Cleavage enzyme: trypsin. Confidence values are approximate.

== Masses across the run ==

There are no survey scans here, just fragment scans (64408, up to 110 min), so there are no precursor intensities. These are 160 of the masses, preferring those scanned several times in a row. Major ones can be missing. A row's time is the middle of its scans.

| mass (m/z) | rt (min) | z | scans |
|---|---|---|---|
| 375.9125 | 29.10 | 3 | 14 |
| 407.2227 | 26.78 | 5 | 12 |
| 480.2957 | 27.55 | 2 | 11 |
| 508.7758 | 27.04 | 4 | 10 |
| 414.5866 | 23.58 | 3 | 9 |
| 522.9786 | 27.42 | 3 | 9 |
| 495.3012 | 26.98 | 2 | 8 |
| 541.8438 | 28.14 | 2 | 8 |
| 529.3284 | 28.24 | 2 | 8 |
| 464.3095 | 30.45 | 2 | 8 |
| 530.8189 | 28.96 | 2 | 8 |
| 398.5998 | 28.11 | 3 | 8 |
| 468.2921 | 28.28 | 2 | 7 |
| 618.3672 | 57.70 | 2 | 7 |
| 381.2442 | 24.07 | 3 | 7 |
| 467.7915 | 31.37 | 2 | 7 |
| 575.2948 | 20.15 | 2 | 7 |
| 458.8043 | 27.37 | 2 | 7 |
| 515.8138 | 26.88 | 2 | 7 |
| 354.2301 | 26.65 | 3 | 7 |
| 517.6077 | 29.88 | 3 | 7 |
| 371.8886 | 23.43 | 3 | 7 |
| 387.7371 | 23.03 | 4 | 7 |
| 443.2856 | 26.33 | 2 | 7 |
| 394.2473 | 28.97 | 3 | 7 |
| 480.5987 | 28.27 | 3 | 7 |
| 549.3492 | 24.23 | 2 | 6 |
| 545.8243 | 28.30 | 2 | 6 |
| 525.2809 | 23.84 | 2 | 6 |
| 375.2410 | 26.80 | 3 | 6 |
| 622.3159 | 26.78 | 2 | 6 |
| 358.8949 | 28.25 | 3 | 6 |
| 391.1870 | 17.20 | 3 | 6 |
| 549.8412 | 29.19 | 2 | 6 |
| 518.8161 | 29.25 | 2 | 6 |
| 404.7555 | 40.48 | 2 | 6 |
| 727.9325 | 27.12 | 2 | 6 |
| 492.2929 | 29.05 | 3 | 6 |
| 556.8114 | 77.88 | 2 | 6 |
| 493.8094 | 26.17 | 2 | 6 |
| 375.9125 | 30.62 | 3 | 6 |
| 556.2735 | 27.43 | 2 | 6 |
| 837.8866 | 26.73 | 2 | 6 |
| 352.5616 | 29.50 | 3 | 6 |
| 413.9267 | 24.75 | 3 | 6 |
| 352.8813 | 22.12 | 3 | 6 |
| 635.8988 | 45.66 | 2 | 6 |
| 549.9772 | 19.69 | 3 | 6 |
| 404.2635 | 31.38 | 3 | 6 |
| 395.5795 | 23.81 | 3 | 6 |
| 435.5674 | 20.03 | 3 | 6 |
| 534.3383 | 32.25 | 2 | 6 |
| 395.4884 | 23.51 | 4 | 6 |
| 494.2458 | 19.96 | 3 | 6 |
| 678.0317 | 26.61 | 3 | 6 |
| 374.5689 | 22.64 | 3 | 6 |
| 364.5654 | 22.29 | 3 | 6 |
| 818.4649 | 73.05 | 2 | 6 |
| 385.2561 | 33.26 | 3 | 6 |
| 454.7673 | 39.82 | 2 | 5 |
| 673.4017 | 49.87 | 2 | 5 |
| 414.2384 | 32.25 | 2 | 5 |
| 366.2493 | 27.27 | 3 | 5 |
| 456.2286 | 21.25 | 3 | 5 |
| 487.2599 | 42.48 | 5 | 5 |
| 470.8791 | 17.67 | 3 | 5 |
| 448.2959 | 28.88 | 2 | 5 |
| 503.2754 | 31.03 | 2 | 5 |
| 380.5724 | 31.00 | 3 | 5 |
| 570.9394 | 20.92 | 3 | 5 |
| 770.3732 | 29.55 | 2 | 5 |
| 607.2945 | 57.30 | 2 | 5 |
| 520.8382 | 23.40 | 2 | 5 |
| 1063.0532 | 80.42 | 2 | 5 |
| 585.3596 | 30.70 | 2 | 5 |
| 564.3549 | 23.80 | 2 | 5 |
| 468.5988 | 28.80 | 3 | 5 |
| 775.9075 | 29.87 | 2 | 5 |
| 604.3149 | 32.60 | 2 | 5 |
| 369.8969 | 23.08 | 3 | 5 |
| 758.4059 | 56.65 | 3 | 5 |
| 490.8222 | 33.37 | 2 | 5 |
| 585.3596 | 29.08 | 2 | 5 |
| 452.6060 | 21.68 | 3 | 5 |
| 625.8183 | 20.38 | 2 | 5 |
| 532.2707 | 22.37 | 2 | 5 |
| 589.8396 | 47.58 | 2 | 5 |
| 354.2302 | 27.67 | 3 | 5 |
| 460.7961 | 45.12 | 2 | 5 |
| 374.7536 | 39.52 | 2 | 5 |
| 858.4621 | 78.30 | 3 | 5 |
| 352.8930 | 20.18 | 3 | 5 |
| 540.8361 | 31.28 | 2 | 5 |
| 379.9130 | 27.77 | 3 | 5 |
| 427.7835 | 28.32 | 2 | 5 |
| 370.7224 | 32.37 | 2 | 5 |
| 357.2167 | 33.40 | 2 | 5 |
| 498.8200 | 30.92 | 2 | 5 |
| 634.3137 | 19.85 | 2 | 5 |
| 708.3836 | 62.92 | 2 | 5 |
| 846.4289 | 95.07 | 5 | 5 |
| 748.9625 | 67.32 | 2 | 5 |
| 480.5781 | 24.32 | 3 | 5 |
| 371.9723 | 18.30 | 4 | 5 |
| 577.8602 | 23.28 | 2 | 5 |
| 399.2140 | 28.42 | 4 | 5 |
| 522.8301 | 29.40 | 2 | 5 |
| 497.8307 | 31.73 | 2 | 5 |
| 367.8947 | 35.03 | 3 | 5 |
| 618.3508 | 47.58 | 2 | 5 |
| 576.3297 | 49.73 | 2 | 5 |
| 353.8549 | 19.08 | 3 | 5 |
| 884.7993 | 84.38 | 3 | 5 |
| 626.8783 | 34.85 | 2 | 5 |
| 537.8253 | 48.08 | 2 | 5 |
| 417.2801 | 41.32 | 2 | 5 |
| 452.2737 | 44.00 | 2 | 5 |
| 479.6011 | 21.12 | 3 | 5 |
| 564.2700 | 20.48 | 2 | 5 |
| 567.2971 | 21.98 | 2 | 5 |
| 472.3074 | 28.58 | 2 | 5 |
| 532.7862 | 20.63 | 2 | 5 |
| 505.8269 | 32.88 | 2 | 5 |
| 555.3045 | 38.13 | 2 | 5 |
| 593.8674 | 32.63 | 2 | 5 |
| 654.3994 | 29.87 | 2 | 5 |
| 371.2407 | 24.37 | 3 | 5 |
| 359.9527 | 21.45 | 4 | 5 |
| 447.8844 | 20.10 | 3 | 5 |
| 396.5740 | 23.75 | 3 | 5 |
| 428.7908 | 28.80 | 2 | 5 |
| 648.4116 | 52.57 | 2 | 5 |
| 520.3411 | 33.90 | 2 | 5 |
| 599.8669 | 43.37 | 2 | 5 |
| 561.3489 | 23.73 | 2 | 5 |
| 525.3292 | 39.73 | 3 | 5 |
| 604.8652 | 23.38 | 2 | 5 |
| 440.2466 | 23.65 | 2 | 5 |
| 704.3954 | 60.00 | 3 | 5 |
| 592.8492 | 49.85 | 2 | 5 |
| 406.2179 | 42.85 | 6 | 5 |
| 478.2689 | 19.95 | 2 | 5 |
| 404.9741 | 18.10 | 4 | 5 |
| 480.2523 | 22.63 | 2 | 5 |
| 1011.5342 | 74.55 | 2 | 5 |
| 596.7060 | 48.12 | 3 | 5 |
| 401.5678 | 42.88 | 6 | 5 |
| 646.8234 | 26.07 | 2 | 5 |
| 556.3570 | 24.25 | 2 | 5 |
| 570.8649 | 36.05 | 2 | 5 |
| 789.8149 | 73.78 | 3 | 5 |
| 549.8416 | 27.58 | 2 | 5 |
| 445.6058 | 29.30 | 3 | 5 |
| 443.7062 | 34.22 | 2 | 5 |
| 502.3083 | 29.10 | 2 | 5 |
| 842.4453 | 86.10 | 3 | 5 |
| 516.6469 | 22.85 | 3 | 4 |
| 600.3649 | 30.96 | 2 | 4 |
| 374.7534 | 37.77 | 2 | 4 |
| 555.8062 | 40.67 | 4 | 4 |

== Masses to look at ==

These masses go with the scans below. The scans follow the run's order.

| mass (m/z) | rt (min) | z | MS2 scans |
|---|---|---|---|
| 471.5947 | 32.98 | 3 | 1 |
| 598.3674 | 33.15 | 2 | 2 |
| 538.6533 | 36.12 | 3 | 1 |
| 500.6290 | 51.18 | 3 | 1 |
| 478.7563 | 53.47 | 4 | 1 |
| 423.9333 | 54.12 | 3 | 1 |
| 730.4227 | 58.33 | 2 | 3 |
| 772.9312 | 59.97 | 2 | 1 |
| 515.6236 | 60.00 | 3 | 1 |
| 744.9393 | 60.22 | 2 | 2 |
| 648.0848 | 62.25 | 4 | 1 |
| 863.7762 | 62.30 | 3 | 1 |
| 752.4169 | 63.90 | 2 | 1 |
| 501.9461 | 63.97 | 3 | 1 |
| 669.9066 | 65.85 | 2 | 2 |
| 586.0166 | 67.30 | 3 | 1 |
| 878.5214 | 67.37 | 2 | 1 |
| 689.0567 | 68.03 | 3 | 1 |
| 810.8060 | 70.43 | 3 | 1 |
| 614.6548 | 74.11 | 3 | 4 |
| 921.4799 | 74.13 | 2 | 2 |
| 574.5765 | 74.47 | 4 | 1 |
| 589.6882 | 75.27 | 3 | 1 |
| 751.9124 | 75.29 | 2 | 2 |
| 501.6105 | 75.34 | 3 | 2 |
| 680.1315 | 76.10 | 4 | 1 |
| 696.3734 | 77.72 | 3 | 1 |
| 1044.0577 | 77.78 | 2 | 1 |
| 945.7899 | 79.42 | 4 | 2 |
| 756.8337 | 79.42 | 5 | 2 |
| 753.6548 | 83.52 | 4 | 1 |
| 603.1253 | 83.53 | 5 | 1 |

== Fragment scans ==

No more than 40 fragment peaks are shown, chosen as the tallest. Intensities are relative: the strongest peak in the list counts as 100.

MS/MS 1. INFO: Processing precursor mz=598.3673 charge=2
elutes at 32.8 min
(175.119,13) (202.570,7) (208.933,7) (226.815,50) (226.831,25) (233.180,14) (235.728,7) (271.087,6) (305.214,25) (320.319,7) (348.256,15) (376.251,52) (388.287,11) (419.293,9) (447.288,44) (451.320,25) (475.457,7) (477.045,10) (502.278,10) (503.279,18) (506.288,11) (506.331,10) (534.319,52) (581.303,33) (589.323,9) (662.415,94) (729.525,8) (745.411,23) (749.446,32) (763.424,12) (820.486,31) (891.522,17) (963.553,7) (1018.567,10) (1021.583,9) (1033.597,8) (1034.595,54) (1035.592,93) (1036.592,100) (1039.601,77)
First choice: unassigned

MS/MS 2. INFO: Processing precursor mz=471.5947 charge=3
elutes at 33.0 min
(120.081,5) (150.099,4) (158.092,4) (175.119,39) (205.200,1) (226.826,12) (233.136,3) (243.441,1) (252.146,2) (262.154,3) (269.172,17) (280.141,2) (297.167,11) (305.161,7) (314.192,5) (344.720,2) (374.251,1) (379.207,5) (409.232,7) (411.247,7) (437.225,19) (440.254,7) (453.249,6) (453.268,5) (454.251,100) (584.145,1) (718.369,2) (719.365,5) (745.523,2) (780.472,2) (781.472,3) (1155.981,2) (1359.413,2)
First choice: unknown

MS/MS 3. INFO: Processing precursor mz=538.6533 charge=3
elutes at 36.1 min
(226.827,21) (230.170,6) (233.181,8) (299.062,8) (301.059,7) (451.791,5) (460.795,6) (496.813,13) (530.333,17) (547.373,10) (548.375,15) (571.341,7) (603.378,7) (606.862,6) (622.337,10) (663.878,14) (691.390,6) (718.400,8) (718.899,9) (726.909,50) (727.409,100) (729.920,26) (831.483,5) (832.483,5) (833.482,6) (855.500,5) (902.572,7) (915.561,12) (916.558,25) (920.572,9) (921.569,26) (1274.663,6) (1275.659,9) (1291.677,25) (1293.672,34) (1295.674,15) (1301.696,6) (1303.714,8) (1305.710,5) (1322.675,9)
First choice: [TMTpro]-TTDK[TMTpro]SANLR, 90%
What each peak is: [(496.813, "y6++"), (571.341, "b5++"), (606.862, "b6++"), (622.337, "b3"), (663.878, "b7++")]

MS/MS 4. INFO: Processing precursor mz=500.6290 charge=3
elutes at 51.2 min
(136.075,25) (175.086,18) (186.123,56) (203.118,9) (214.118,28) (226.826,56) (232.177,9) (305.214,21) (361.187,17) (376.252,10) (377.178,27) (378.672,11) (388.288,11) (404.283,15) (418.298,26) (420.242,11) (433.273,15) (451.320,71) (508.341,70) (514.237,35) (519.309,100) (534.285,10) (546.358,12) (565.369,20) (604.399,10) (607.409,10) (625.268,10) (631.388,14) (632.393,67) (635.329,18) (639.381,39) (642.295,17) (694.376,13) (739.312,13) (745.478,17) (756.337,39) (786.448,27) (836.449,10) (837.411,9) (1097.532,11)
First choice: [TMTpro]-LM[Oxidation]EAAVNK[TMTpro], 90%
What each peak is: [(305.214, "whole tag"), (418.298, "b1"), (451.320, "y1"), (694.376, "b3"), (836.449, "b5")]

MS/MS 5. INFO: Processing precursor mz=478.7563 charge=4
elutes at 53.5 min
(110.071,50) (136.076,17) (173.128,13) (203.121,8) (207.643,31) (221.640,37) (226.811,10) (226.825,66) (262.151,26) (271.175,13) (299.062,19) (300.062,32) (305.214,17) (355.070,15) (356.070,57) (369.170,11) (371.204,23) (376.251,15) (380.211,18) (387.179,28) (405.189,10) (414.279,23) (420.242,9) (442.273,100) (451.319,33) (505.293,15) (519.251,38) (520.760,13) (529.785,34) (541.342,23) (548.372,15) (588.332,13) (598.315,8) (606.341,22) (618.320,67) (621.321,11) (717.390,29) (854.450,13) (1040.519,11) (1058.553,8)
First choice: [TMTpro]-HVMSIADHVVQESR, 99%
What each peak is: [(110.071, "imm. H"), (221.640, "b1++"), (262.151, "y2"), (271.175, "b2++"), (305.214, "whole tag"), (371.204, "b4-H2O++"), (380.211, "b4++"), (414.279, "a1"), (442.273, "b1"), (519.251, "y4"), (520.760, "y9++"), (529.785, "b7++"), (541.342, "b2"), (598.315, "b8++"), (618.320, "y5"), (717.390, "y6"), (854.450, "y7"), (1040.519, "y9"), (1058.553, "b7")]

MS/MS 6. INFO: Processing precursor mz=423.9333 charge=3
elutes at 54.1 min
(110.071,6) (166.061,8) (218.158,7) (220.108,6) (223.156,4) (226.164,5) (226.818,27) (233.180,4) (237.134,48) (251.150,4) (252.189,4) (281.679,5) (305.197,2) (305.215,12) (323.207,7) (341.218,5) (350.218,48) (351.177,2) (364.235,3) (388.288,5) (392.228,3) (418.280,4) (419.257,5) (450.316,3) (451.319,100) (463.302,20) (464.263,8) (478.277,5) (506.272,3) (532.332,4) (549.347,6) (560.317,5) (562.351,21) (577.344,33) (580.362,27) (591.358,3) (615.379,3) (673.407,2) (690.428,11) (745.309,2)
First choice: VHIINLEK[TMTpro], 99%
What each peak is: [(110.071, "imm. H"), (223.156, "int. HI-CO"), (226.164, "y1++"), (237.134, "b2"), (251.150, "int. HI"), (281.679, "y2-H2O++"), (305.215, "whole tag"), (341.218, "int. IIN"), (350.218, "b3"), (364.235, "int. HII"), (451.319, "y1"), (463.302, "b4"), (478.277, "int. HIIN"), (549.347, "a5"), (560.317, "b5-NH3"), (562.351, "y2-H2O"), (577.344, "b5"), (580.362, "y2"), (673.407, "b6-NH3"), (690.428, "b6")]

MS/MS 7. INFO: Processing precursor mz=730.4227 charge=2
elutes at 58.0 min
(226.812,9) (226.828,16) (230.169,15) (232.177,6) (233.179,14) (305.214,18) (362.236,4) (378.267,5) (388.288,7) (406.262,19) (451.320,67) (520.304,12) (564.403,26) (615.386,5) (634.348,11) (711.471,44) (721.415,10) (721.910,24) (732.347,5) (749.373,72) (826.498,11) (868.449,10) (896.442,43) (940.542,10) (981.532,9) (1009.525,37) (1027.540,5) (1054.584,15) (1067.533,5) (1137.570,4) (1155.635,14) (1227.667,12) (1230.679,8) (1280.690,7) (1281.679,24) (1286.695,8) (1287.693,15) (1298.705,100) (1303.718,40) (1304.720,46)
First choice: [TMTpro]-TNNDFLK[TMTpro], 99%
What each peak is: [(305.214, "whole tag"), (378.267, "a1"), (406.262, "b1"), (451.320, "y1"), (520.304, "b2"), (564.403, "y2"), (634.348, "b3"), (711.471, "y3"), (721.415, "p-H2O++"), (721.910, "p-NH3++"), (732.347, "b4-NH3"), (749.373, "b4"), (826.498, "y4"), (868.449, "a5"), (896.442, "b5"), (940.542, "y5"), (981.532, "a6"), (1009.525, "b6"), (1054.584, "y6")]

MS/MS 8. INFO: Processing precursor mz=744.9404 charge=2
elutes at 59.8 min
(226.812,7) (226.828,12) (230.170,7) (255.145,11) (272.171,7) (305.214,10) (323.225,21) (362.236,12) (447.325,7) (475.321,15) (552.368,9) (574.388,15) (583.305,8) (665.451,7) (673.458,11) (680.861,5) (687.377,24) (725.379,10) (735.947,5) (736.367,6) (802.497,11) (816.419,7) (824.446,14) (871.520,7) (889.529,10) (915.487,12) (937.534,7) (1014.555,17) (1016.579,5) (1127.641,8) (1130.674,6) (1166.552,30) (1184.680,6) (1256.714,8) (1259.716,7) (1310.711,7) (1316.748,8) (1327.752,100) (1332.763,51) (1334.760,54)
First choice: [TMTpro]-GIVVESIQSPR, 99%
What each peak is: [(255.145, "y2-NH3"), (272.171, "y2"), (305.214, "whole tag"), (362.236, "b1"), (447.325, "a2"), (475.321, "b2"), (574.388, "b3"), (673.458, "b4"), (687.377, "y6"), (802.497, "b5"), (816.419, "y7"), (871.520, "b6-H2O"), (889.529, "b6"), (915.487, "y8"), (1014.555, "y9"), (1127.641, "y10"), (1130.674, "b8")]
Apparently also in the isolation window: [TMTpro]-YDAAVITK[TMTpro], charge 2, m/z 744.95; its peaks: y2 552.368, b2 583.305, y3 665.451, b4 725.379, b5 824.446, b6 937.534

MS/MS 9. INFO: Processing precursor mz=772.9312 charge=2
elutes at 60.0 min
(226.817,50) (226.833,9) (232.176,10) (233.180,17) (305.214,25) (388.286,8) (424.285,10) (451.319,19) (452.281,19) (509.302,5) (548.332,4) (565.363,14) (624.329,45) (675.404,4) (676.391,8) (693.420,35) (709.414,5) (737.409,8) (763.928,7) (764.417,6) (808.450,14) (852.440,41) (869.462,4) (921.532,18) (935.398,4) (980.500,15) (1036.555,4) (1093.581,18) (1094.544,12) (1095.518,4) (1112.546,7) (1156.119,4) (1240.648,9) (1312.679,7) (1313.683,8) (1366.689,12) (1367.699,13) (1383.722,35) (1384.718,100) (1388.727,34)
First choice: [TMTpro]-FGDLDQNK[TMTpro], 99%
What each peak is: [(305.214, "whole tag"), (424.285, "a1"), (451.319, "y1"), (452.281, "b1"), (509.302, "b2"), (548.332, "y2-NH3"), (565.363, "y2"), (624.329, "b3"), (676.391, "y3-NH3"), (693.420, "y3"), (709.414, "a4"), (737.409, "b4"), (763.928, "p-H2O++"), (764.417, "p-NH3++"), (808.450, "y4"), (852.440, "b5"), (921.532, "y5"), (980.500, "b6"), (1036.555, "y6"), (1093.581, "y7"), (1094.544, "b7")]

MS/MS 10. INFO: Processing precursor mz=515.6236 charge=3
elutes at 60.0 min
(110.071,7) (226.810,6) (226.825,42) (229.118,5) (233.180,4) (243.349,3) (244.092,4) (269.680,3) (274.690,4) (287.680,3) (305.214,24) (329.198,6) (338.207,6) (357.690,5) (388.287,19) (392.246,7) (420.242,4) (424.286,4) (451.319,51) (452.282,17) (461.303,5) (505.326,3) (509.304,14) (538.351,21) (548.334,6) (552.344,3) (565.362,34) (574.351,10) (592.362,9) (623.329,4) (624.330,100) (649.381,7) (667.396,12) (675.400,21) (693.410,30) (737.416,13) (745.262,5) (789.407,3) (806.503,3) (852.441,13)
Same neutral mass as scan 9, at another charge and at about the same time. Recurring here: scan 9's b1, b2, b3, b4, b5, y1 and y2.
First choice: [TMTpro]-FGDLDQNK[TMTpro], 99%
What each peak is: [(229.118, "int. DL"), (244.092, "int. DQ"), (305.214, "whole tag"), (424.286, "a1"), (451.319, "y1"), (452.282, "b1"), (509.304, "b2"), (548.334, "y2-NH3"), (565.362, "y2"), (624.330, "b3"), (737.416, "b4"), (852.441, "b5")]

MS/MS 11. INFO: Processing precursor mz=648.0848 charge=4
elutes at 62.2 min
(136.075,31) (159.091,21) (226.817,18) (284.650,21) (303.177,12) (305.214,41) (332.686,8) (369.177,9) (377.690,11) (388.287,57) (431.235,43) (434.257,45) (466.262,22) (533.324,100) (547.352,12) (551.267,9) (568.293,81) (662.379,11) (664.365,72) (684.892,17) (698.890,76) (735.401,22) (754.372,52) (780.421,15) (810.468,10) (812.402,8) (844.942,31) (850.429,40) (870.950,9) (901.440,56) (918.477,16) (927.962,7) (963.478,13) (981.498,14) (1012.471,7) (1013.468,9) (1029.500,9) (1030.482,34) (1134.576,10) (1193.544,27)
First choice: [TMTpro]-EVMADNK[TMTpro]YEFWHQQR, 99%
What each peak is: [(136.075, "imm. Y"), (159.091, "imm. W"), (284.650, "y4++"), (303.177, "y2"), (305.214, "whole tag"), (369.177, "y5-NH3++"), (377.690, "y5++"), (431.235, "y3"), (434.257, "b1"), (533.324, "b2"), (547.352, "int. NK[TMTpro]"), (551.267, "y4-NH3"), (568.293, "y4"), (662.379, "int. DNK[TMTpro]"), (664.365, "b3"), (698.890, "b7++"), (735.401, "b4"), (754.372, "y5"), (780.421, "b8++"), (844.942, "b9++"), (850.429, "b5"), (901.440, "y6"), (918.477, "b10++"), (927.962, "y11++"), (963.478, "y12++"), (1012.471, "y7-H2O"), (1030.482, "y7"), (1193.544, "y8")]

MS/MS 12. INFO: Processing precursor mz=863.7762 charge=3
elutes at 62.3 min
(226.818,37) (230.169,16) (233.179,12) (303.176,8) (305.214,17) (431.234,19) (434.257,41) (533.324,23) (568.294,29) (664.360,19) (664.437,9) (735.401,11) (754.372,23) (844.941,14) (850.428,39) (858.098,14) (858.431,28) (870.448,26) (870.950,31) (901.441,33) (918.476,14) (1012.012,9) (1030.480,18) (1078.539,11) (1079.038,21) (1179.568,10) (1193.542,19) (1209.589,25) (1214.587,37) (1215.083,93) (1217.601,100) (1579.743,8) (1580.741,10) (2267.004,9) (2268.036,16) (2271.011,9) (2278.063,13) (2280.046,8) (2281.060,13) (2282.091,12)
The same neutral mass as scan 11, in a different charge state and at about the same time. Recurring here: scan 11's b10++, y2, y3, y4, y5, y6, y7 and y8.
First choice: [TMTpro]-EVMADNK[TMTpro]YEFWHQQR, 99%
What each peak is: [(303.176, "y2"), (305.214, "whole tag"), (431.234, "y3"), (434.257, "b1"), (533.324, "b2"), (568.294, "y4"), (664.360, "b3"), (735.401, "b4"), (754.372, "y5"), (844.941, "b9++"), (850.428, "b5"), (858.098, "p-NH3+++"), (858.431, "p-NH3+++ isotope"), (870.448, "y10++"), (870.950, "y10++ isotope"), (901.441, "y6"), (918.476, "b10++"), (1030.480, "y7"), (1078.539, "y14++"), (1079.038, "y14++ isotope"), (1193.542, "y8")]

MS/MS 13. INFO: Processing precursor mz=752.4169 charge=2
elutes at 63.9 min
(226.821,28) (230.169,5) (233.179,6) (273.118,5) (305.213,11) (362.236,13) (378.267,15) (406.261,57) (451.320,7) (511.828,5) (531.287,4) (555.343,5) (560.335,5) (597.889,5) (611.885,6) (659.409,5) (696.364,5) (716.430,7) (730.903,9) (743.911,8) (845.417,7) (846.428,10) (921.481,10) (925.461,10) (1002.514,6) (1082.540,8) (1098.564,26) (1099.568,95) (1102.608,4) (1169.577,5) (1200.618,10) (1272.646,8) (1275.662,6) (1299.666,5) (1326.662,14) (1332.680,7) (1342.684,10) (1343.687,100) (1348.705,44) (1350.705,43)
First choice: [TMTpro]-TPGVGWAAGIDR, 90%
What each peak is: [(273.118, "y2-NH3"), (305.213, "whole tag"), (378.267, "a1"), (406.261, "b1"), (531.287, "y5"), (560.335, "b3"), (659.409, "b4"), (716.430, "b5"), (743.911, "p-NH3++"), (845.417, "y8"), (1098.564, "y11")]

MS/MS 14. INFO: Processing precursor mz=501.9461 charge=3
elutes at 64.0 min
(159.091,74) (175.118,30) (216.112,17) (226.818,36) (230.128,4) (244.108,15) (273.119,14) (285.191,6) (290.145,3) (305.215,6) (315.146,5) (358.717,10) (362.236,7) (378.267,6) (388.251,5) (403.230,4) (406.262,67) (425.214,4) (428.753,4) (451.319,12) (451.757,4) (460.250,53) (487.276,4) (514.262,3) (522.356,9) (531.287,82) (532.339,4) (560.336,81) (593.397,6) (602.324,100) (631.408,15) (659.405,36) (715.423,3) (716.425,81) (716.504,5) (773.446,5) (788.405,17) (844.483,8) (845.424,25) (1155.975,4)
Same neutral mass as scan 13, in a different charge state and at about the same time. The peaks in common include scan 13's b1, b3, b4, b5, y5 and y8.
First choice: [TMTpro]-TPGVGWAAGIDR, 99%
What each peak is: [(159.091, "imm. W"), (175.118, "y1"), (216.112, "int. GW-CO"), (244.108, "int. GW"), (273.119, "y2-NH3"), (290.145, "y2"), (305.215, "whole tag"), (315.146, "int. GWA"), (378.267, "a1"), (403.230, "y3"), (406.262, "b1"), (460.250, "y4"), (514.262, "y5-NH3"), (531.287, "y5"), (532.339, "a3"), (560.336, "b3"), (602.324, "y6"), (631.408, "a4"), (659.405, "b4"), (716.425, "b5"), (788.405, "y7"), (845.424, "y8")]

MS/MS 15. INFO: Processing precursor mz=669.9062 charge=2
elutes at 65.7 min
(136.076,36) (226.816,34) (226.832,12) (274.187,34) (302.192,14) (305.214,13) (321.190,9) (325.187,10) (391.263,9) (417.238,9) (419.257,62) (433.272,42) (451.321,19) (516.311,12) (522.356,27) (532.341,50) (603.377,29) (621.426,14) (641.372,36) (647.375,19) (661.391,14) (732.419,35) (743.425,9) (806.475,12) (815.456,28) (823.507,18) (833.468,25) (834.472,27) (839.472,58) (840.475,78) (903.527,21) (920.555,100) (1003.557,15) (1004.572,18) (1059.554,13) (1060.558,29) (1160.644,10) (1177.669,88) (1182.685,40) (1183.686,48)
First choice: [TMTpro]-NPPPLLEVR, 99%
What each peak is: [(274.187, "y2"), (305.214, "whole tag"), (391.263, "a1"), (419.257, "b1"), (516.311, "b2"), (647.375, "int. PPPLLE"), (661.391, "p-NH3++"), (806.475, "b5-NH3"), (823.507, "b5"), (903.527, "y8-NH3"), (920.555, "y8")]
Apparently also in the isolation window: [TMTpro]-QVAETIGYPTPNLAAR, charge 3, m/z 669.04; its peaks: b2 532.341, b3 603.377, y6 641.372, b4 732.419, b5 833.468, y8 839.472, y10 1059.554

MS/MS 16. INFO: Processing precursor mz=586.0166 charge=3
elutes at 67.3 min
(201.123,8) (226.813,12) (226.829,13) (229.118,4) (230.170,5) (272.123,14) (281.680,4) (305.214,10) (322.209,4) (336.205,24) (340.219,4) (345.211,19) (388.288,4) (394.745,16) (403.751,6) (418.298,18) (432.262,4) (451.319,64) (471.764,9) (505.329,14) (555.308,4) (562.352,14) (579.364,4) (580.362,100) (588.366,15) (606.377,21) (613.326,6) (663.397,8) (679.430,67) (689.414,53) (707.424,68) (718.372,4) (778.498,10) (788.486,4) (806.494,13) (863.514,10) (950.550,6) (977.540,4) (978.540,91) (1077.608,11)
First choice: [TMTpro]-LSTTVGDVVEK[TMTpro], 99%
What each peak is: [(201.123, "int. TV"), (229.118, "int. VE"), (272.123, "int. VGD"), (281.680, "y2-H2O++"), (305.214, "whole tag"), (340.219, "y3++"), (418.298, "b1"), (451.319, "y1"), (505.329, "b2"), (562.352, "y2-H2O"), (580.362, "y2"), (588.366, "b3-H2O"), (606.377, "b3"), (679.430, "y3"), (689.414, "b4-H2O"), (707.424, "b4"), (778.498, "y4"), (788.486, "b5-H2O"), (806.494, "b5"), (863.514, "b6"), (950.550, "y6"), (978.540, "b7"), (1077.608, "b8")]

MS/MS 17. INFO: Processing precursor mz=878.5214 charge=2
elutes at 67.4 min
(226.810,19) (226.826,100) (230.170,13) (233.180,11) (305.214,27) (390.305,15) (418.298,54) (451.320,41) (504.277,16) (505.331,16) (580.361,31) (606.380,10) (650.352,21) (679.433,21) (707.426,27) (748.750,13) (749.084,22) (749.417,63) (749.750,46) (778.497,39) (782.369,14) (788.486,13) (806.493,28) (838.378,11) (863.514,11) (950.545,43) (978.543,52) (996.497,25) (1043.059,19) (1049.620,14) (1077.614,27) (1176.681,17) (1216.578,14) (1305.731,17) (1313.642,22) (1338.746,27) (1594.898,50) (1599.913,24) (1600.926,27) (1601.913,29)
Same neutral mass as scan 16, at another charge and at about the same time. Recurring here: that scan's b6, b7, b8, y1, y2, y3, y4 and y6.
First choice: [TMTpro]-LSTTVGDVVEK[TMTpro], 99%
What each peak is: [(305.214, "whole tag"), (390.305, "a1"), (418.298, "b1"), (451.320, "y1"), (505.331, "b2"), (580.361, "y2"), (606.380, "b3"), (679.433, "y3"), (707.426, "b4"), (778.497, "y4"), (788.486, "b5-H2O"), (806.493, "b5"), (863.514, "b6"), (950.545, "y6"), (978.543, "b7"), (1049.620, "y7"), (1077.614, "b8"), (1176.681, "b9"), (1305.731, "b10"), (1338.746, "y10")]

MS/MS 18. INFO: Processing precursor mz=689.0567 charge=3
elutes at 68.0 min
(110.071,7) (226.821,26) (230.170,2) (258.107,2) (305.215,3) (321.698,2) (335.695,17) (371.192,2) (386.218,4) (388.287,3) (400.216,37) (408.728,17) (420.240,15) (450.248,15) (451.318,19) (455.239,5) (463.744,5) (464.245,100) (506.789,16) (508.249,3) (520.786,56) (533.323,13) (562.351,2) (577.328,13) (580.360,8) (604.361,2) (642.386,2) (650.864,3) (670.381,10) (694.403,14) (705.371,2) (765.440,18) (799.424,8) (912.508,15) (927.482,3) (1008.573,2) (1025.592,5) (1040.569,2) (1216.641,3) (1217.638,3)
First choice: [TMTpro]-DLHEQLLFANEK[TMTpro], 99%
What each peak is: [(110.071, "imm. H"), (258.107, "int. EQ"), (305.215, "whole tag"), (335.695, "b3++"), (371.192, "int. EQL"), (400.216, "b4++"), (420.240, "b1"), (451.318, "y1"), (455.239, "b5-H2O++"), (464.245, "b5++"), (508.249, "int. LHEQ"), (520.786, "b6++"), (533.323, "b2"), (562.351, "y2-H2O"), (577.328, "b7++"), (580.360, "y2"), (642.386, "a3"), (650.864, "b8++"), (670.381, "b3"), (694.403, "y3"), (765.440, "y4"), (799.424, "b4"), (912.508, "y5"), (927.482, "b5"), (1008.573, "y6-NH3"), (1025.592, "y6"), (1040.569, "b6")]

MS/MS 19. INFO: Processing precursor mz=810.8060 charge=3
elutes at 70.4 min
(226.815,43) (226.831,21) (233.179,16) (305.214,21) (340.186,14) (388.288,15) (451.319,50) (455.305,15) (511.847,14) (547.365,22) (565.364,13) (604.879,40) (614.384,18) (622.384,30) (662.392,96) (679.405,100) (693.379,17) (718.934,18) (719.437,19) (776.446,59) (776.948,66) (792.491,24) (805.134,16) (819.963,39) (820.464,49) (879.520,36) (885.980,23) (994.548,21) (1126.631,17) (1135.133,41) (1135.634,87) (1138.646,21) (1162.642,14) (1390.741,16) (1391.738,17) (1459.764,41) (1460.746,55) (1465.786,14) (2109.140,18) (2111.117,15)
First choice: [TMTpro]-K[TMTpro]ATLADDIDSLGGNK[TMTpro], 99%
What each peak is: [(305.214, "whole tag"), (451.319, "y1"), (455.305, "b3++"), (511.847, "b4++"), (547.365, "b5++"), (565.364, "y2"), (604.879, "b6++"), (622.384, "y3"), (662.392, "b7++"), (679.405, "y4"), (718.934, "b8++"), (719.437, "b8++ isotope"), (776.446, "b9++"), (776.948, "b9++ isotope"), (792.491, "y5"), (805.134, "p-NH3+++"), (819.963, "b10++"), (820.464, "b10++ isotope"), (879.520, "y6"), (994.548, "y7")]

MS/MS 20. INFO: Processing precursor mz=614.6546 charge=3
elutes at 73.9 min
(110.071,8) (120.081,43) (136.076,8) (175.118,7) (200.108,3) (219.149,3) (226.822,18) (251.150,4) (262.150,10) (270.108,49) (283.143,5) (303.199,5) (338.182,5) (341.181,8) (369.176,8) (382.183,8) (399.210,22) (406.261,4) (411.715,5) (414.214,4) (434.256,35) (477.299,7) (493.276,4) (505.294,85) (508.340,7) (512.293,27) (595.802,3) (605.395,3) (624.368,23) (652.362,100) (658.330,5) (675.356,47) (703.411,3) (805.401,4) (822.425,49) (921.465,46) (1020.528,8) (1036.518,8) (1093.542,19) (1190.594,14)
First choice: [TMTpro]-EAFPGDVFYLHSR, 99%
What each peak is: [(110.071, "imm. H"), (120.081, "imm. F"), (136.076, "imm. Y"), (175.118, "y1"), (200.108, "y3++"), (251.150, "int. LH"), (262.150, "y2"), (270.108, "int. PGD"), (338.182, "y5++"), (369.176, "int. PGDV"), (382.183, "y3-NH3"), (399.210, "y3"), (406.261, "a1"), (411.715, "y6++"), (414.214, "int. YLH"), (434.256, "b1"), (477.299, "a2"), (505.294, "b2"), (512.293, "y4"), (595.802, "y10++"), (624.368, "a3"), (652.362, "b3"), (658.330, "y5-NH3"), (675.356, "y5"), (805.401, "y6-NH3"), (822.425, "y6"), (921.465, "b6"), (1020.528, "b7"), (1036.518, "y8"), (1093.542, "y9"), (1190.594, "y10")]

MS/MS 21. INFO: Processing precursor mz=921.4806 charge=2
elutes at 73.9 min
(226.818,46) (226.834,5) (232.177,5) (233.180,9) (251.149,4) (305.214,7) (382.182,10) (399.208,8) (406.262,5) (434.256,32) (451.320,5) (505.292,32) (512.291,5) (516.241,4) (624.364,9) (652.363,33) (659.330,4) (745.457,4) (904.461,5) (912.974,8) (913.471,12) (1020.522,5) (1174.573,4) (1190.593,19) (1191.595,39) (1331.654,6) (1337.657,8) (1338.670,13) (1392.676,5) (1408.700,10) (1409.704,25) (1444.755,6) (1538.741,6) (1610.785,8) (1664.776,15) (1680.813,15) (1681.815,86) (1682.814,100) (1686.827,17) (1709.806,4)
The same neutral mass as scan 20, in a different charge state and at about the same time. The peaks in common include scan 20's b1, b2, b3, b7, y3, y4 and y10.
First choice: [TMTpro]-EAFPGDVFYLHSR, 99%
What each peak is: [(305.214, "whole tag"), (382.182, "y3-NH3"), (399.208, "y3"), (406.262, "a1"), (434.256, "b1"), (505.292, "b2"), (512.291, "y4"), (516.241, "int. PGDVF"), (624.364, "a3"), (652.363, "b3"), (904.461, "y7-NH3"), (1020.522, "b7"), (1190.593, "y10"), (1337.657, "y11"), (1338.670, "y11 isotope"), (1408.700, "y12")]

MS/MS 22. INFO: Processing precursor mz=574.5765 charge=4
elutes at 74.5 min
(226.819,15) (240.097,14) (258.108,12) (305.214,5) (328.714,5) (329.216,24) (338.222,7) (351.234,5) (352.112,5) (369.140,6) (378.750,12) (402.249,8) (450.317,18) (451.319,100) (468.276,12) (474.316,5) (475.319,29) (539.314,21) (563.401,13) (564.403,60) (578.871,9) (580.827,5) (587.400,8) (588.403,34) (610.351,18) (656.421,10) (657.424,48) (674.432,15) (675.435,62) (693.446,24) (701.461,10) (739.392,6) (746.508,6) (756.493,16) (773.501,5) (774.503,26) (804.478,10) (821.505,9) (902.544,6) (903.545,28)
First choice: [TMTpro]-YAAEDADVTLQLHLK[TMTpro], 99%
What each peak is: [(305.214, "whole tag"), (351.234, "y3++"), (451.319, "y1"), (468.276, "b1"), (539.314, "b2"), (564.403, "y2"), (578.871, "y7++"), (610.351, "b3"), (701.461, "y3"), (739.392, "b4")]
Apparently also in the isolation window: [TMTpro]-GLISVEQEIK[TMTpro], charge 3, m/z 575.35; its peaks: b2 475.319, b3 588.403, b4 675.435, y3 693.446, b5 774.503, y4 821.505, b6 903.545

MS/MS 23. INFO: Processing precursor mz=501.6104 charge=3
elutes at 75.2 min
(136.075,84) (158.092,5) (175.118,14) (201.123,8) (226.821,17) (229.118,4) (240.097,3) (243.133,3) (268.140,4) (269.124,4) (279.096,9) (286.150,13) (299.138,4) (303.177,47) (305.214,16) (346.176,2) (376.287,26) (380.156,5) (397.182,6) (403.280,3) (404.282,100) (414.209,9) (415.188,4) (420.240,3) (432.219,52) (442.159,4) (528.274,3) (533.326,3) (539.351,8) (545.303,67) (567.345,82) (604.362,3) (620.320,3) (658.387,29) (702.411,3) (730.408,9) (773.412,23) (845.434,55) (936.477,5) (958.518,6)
First choice: [TMTpro]-VYYDLLEQR, 99%
What each peak is: [(136.075, "imm. Y"), (158.092, "y1-NH3"), (175.118, "y1"), (201.123, "int. DL-CO"), (229.118, "int. DL"), (243.133, "int. LE"), (279.096, "int. YD"), (286.150, "y2-NH3"), (303.177, "y2"), (305.214, "whole tag"), (376.287, "a1"), (404.282, "b1"), (414.209, "y3-H2O"), (432.219, "y3"), (442.159, "int. YYD"), (528.274, "y4-NH3"), (539.351, "a2"), (545.303, "y4"), (567.345, "b2"), (658.387, "y5"), (702.411, "a3"), (730.408, "b3"), (773.412, "y6"), (845.434, "b4"), (936.477, "y7"), (958.518, "b5")]

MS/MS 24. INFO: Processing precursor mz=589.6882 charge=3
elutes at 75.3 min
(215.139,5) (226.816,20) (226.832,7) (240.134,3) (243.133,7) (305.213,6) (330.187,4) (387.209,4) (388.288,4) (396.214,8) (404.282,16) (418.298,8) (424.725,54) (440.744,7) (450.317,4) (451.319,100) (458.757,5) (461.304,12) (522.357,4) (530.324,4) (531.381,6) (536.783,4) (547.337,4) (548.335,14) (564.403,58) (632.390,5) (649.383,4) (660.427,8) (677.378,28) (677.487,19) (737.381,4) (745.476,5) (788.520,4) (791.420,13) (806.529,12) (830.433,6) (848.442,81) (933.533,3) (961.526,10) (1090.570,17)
First choice: [TMTpro]-VGSENGLELLK[TMTpro], 99%
What each peak is: [(215.139, "int. LE-CO"), (243.133, "int. LE"), (305.213, "whole tag"), (404.282, "b1"), (451.319, "y1"), (461.304, "b2"), (530.324, "b3-H2O"), (548.335, "b3"), (564.403, "y2"), (649.383, "a4"), (677.378, "b4"), (677.487, "y3"), (788.520, "y4-H2O"), (791.420, "b5"), (806.529, "y4"), (830.433, "b6-H2O"), (848.442, "b6"), (933.533, "a7"), (961.526, "b7"), (1090.570, "b8")]

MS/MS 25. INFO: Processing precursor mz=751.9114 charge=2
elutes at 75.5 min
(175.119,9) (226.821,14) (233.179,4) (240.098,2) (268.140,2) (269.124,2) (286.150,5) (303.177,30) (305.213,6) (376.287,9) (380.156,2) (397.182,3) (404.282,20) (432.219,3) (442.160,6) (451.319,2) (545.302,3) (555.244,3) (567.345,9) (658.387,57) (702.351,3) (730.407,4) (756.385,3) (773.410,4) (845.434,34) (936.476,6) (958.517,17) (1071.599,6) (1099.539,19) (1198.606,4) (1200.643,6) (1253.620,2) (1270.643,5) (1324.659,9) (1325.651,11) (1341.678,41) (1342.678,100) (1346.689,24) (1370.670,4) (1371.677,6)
Same neutral mass as scan 23, at another charge and at about the same time. Recurring here: that scan's b5, y1, y2, y3, y4, y5, y6 and y7.
First choice: [TMTpro]-VYYDLLEQR, 99%
What each peak is: [(175.119, "y1"), (286.150, "y2-NH3"), (303.177, "y2"), (305.213, "whole tag"), (376.287, "a1"), (404.282, "b1"), (432.219, "y3"), (442.160, "int. YYD"), (545.302, "y4"), (555.244, "int. YYDL"), (567.345, "b2"), (658.387, "y5"), (730.407, "b3"), (756.385, "y6-NH3"), (773.410, "y6"), (845.434, "b4"), (936.476, "y7"), (958.517, "b5"), (1071.599, "b6"), (1099.539, "y8"), (1200.643, "b7")]

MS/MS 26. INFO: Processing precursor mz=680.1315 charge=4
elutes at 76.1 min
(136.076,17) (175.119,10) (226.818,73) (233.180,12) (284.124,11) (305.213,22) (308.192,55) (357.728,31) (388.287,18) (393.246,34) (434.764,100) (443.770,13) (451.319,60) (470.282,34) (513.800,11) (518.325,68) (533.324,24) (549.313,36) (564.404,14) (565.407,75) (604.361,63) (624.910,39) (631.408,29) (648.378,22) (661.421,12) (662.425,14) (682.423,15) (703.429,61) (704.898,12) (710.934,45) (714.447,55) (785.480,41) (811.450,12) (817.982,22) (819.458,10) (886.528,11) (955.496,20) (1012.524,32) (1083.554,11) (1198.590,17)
First choice: [TMTpro]-EVAVIK[TMTpro]DGVDAGGSYVFVQR, 99%
What each peak is: [(136.076, "imm. Y"), (175.119, "y1"), (305.213, "whole tag"), (533.324, "b2"), (549.313, "y4"), (604.361, "b3"), (624.910, "b6++"), (648.378, "y5"), (661.421, "int. IK[TMTpro]D"), (682.423, "b7++"), (703.429, "b4"), (710.934, "b8++"), (811.450, "y6"), (817.982, "b10++"), (955.496, "y8"), (1012.524, "y9"), (1083.554, "y10"), (1198.590, "y11")]

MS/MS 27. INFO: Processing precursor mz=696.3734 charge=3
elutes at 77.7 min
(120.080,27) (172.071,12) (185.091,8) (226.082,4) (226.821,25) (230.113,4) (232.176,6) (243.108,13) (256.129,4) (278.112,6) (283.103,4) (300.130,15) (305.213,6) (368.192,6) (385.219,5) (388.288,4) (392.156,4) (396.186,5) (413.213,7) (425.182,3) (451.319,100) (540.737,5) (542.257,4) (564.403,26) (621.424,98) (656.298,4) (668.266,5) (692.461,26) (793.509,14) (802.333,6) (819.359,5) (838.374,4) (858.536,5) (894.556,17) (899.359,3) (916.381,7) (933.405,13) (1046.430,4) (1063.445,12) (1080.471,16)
First choice: NGAGIENYNFITTAGLK[TMTpro], 99%
What each peak is: [(120.080, "imm. F"), (172.071, "b2"), (226.082, "b3-NH3"), (230.113, "int. TAG"), (243.108, "b3"), (278.112, "int. NY"), (283.103, "b4-NH3"), (300.130, "b4"), (305.213, "whole tag"), (385.219, "a5"), (392.156, "int. NYN"), (396.186, "b5-NH3"), (413.213, "b5"), (425.182, "int. YNF"), (451.319, "y1"), (542.257, "b6"), (564.403, "y2"), (621.424, "y3"), (656.298, "b7"), (692.461, "y4"), (793.509, "y5"), (802.333, "b8-NH3"), (819.359, "b8"), (894.556, "y6"), (916.381, "b9-NH3"), (933.405, "b9"), (1063.445, "b10-NH3"), (1080.471, "b10")]

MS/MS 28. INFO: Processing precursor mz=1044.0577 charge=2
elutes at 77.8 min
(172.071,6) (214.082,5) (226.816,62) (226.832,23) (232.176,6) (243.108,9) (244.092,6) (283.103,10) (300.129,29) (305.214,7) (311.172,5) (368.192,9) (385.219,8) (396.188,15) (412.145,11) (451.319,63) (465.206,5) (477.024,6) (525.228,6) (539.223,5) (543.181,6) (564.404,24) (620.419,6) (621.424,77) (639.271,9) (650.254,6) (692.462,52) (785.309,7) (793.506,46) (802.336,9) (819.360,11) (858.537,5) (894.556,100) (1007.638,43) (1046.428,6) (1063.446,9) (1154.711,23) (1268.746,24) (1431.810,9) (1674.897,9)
The same neutral mass as scan 27, in a different charge state and at about the same time. Recurring here: that scan's b4, b8, y1, y2, y3, y4, y5 and y6.
First choice: NGAGIENYNFITTAGLK[TMTpro], 99%
What each peak is: [(172.071, "b2"), (243.108, "b3"), (244.092, "int. EN"), (283.103, "b4-NH3"), (300.129, "b4"), (305.214, "whole tag"), (396.188, "b5-NH3"), (451.319, "y1"), (525.228, "b6-NH3"), (539.223, "int. NYNF"), (564.404, "y2"), (621.424, "y3"), (639.271, "b7-NH3"), (692.462, "y4"), (793.506, "y5"), (802.336, "b8-NH3"), (819.360, "b8"), (894.556, "y6"), (1007.638, "y7"), (1063.446, "b10-NH3"), (1154.711, "y8"), (1268.746, "y9"), (1431.810, "y10"), (1674.897, "y12")]

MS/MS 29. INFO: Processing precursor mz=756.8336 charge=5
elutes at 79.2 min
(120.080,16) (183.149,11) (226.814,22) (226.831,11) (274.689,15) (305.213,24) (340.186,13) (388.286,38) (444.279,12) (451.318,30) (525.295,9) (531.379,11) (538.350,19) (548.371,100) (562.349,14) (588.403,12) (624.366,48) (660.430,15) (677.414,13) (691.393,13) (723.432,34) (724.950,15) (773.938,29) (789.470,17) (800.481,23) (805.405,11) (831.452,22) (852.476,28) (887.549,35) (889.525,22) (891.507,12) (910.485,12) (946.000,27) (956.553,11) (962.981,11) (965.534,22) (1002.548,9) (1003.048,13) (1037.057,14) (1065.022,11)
First choice: [TMTpro]-YGVVEFDK[TMTpro]NGTAISLEEK[TMTpro]PLEPK[TMTpro], 99%
What each peak is: [(120.080, "imm. F"), (274.689, "y2++"), (305.213, "whole tag"), (340.186, "int. PLE"), (444.279, "y5++"), (451.318, "y1"), (525.295, "b2"), (548.371, "y2"), (562.349, "int. EK[TMTpro]"), (624.366, "b3"), (660.430, "y6++"), (677.414, "y3"), (691.393, "int. EEK[TMTpro]"), (723.432, "b4"), (724.950, "y7++"), (773.938, "b8++"), (789.470, "y8++"), (852.476, "b5"), (887.549, "y5"), (889.525, "y10++"), (1037.057, "b14-NH3++")]

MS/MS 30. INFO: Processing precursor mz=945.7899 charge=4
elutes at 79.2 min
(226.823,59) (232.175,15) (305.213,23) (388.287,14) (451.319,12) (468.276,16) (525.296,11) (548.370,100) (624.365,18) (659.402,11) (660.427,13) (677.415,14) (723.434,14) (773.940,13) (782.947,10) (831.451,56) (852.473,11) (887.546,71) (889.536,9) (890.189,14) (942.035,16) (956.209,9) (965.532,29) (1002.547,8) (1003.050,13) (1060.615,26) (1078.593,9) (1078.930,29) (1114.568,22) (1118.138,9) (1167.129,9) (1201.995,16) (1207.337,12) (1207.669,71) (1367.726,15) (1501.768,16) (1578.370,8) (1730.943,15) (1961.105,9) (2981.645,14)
Same neutral mass as scan 29, in a different charge state and at about the same time. Shared peaks include scan 29's b5, b8++, y1, y2, y3, y5, y6++ and y10++.
First choice: [TMTpro]-YGVVEFDK[TMTpro]NGTAISLEEK[TMTpro]PLEPK[TMTpro], 99%
What each peak is: [(305.213, "whole tag"), (451.319, "y1"), (468.276, "b1"), (525.296, "b2"), (548.370, "y2"), (624.365, "b3"), (659.402, "y3-H2O"), (660.427, "y6++"), (677.415, "y3"), (723.434, "b4"), (773.940, "b8++"), (852.473, "b5"), (887.546, "y5"), (889.536, "y10++"), (1060.615, "y14++"), (1114.568, "b7")]

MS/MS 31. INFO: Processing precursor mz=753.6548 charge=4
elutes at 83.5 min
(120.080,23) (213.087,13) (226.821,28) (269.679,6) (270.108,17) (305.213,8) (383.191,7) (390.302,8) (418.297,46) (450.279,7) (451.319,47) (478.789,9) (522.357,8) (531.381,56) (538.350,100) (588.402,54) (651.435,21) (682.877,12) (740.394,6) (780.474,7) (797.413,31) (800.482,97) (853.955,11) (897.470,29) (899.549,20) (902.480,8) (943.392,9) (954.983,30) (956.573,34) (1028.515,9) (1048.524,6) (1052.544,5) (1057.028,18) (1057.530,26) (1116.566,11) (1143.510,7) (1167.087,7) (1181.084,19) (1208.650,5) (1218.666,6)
First choice: [TMTpro]-LLGPDVGFDSINDRPMAEELSK[TMTpro], 99%
What each peak is: [(120.080, "imm. F"), (213.087, "int. PD"), (269.679, "y2++"), (270.108, "int. GPD"), (305.213, "whole tag"), (383.191, "int. LGPD"), (390.302, "a1"), (418.297, "b1"), (451.319, "y1"), (531.381, "b2"), (538.350, "y2"), (588.402, "b3"), (651.435, "y3"), (682.877, "y9++"), (740.394, "y10++"), (780.474, "y4"), (797.413, "y11++"), (800.482, "b5"), (853.955, "y12++"), (897.470, "y13++"), (899.549, "b6"), (902.480, "b14++"), (954.983, "y14++"), (956.573, "b7"), (1028.515, "y15++"), (1048.524, "y16-NH3++"), (1057.028, "y16++"), (1057.530, "y16++ isotope"), (1116.566, "b18++"), (1181.084, "b19++"), (1208.650, "y8"), (1218.666, "b9")]

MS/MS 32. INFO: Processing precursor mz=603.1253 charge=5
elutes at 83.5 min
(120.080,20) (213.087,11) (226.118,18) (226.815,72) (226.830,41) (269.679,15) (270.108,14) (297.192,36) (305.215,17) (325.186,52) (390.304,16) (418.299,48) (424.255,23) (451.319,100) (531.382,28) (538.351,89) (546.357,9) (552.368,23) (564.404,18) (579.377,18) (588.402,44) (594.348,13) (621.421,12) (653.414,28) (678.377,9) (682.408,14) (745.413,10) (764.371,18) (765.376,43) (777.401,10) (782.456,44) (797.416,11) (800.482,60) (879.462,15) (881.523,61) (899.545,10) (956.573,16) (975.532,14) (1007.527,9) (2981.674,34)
Same neutral mass as scan 31, in a different charge state and at about the same time. Recurring here: that scan's b3, b5, b6, b7, y1, y2, y2++ and y11++.
First choice: [TMTpro]-LLGPDVGFDSINDRPMAEELSK[TMTpro], 90%
What each peak is: [(120.080, "imm. F"), (213.087, "int. PD"), (269.679, "y2++"), (270.108, "int. GPD"), (305.215, "whole tag"), (390.304, "a1"), (418.299, "b1"), (451.319, "y1"), (531.382, "b2"), (538.351, "y2"), (588.402, "b3"), (797.416, "y11++"), (800.482, "b5"), (899.545, "b6"), (956.573, "b7"), (1007.527, "b16-H2O++")]

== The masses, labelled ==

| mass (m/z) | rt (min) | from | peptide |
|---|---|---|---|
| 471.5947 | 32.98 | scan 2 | not assigned |
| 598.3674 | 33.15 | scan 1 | not assigned |
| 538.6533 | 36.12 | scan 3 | [TMTpro]-TTDK[TMTpro]SANLR |
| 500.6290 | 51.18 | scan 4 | [TMTpro]-LM[Oxidation]EAAVNK[TMTpro] |
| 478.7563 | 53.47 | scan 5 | [TMTpro]-HVMSIADHVVQESR |
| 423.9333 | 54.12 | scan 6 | VHIINLEK[TMTpro] |
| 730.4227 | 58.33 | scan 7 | [TMTpro]-TNNDFLK[TMTpro] |
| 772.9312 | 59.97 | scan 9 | [TMTpro]-FGDLDQNK[TMTpro] |
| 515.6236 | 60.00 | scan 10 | [TMTpro]-FGDLDQNK[TMTpro] |
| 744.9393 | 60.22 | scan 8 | [TMTpro]-GIVVESIQSPR |
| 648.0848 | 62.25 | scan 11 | [TMTpro]-EVMADNK[TMTpro]YEFWHQQR |
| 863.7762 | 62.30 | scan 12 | [TMTpro]-EVMADNK[TMTpro]YEFWHQQR |
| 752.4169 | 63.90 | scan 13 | [TMTpro]-TPGVGWAAGIDR |
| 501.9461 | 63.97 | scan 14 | [TMTpro]-TPGVGWAAGIDR |
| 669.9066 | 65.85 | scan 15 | [TMTpro]-NPPPLLEVR |
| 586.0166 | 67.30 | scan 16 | [TMTpro]-LSTTVGDVVEK[TMTpro] |
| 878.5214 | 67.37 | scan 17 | [TMTpro]-LSTTVGDVVEK[TMTpro] |
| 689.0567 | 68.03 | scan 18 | [TMTpro]-DLHEQLLFANEK[TMTpro] |
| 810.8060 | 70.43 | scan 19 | [TMTpro]-K[TMTpro]ATLADDIDSLGGNK[TMTpro] |
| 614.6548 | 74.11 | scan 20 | [TMTpro]-EAFPGDVFYLHSR |
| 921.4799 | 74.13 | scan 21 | [TMTpro]-EAFPGDVFYLHSR |
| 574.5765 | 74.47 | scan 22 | [TMTpro]-YAAEDADVTLQLHLK[TMTpro] |
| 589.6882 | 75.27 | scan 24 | [TMTpro]-VGSENGLELLK[TMTpro] |
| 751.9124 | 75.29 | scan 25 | [TMTpro]-VYYDLLEQR |
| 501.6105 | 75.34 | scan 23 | [TMTpro]-VYYDLLEQR |
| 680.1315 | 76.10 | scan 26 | [TMTpro]-EVAVIK[TMTpro]DGVDAGGSYVFVQR |
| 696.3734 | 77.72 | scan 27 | NGAGIENYNFITTAGLK[TMTpro] |
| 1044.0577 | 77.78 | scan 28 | NGAGIENYNFITTAGLK[TMTpro] |
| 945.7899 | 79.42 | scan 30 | [TMTpro]-YGVVEFDK[TMTpro]NGTAISLEEK[TMTpro]PLEPK[TMTpro] |
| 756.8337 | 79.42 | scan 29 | [TMTpro]-YGVVEFDK[TMTpro]NGTAISLEEK[TMTpro]PLEPK[TMTpro] |
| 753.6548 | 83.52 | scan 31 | [TMTpro]-LLGPDVGFDSINDRPMAEELSK[TMTpro] |
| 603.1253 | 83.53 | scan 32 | [TMTpro]-LLGPDVGFDSINDRPMAEELSK[TMTpro] |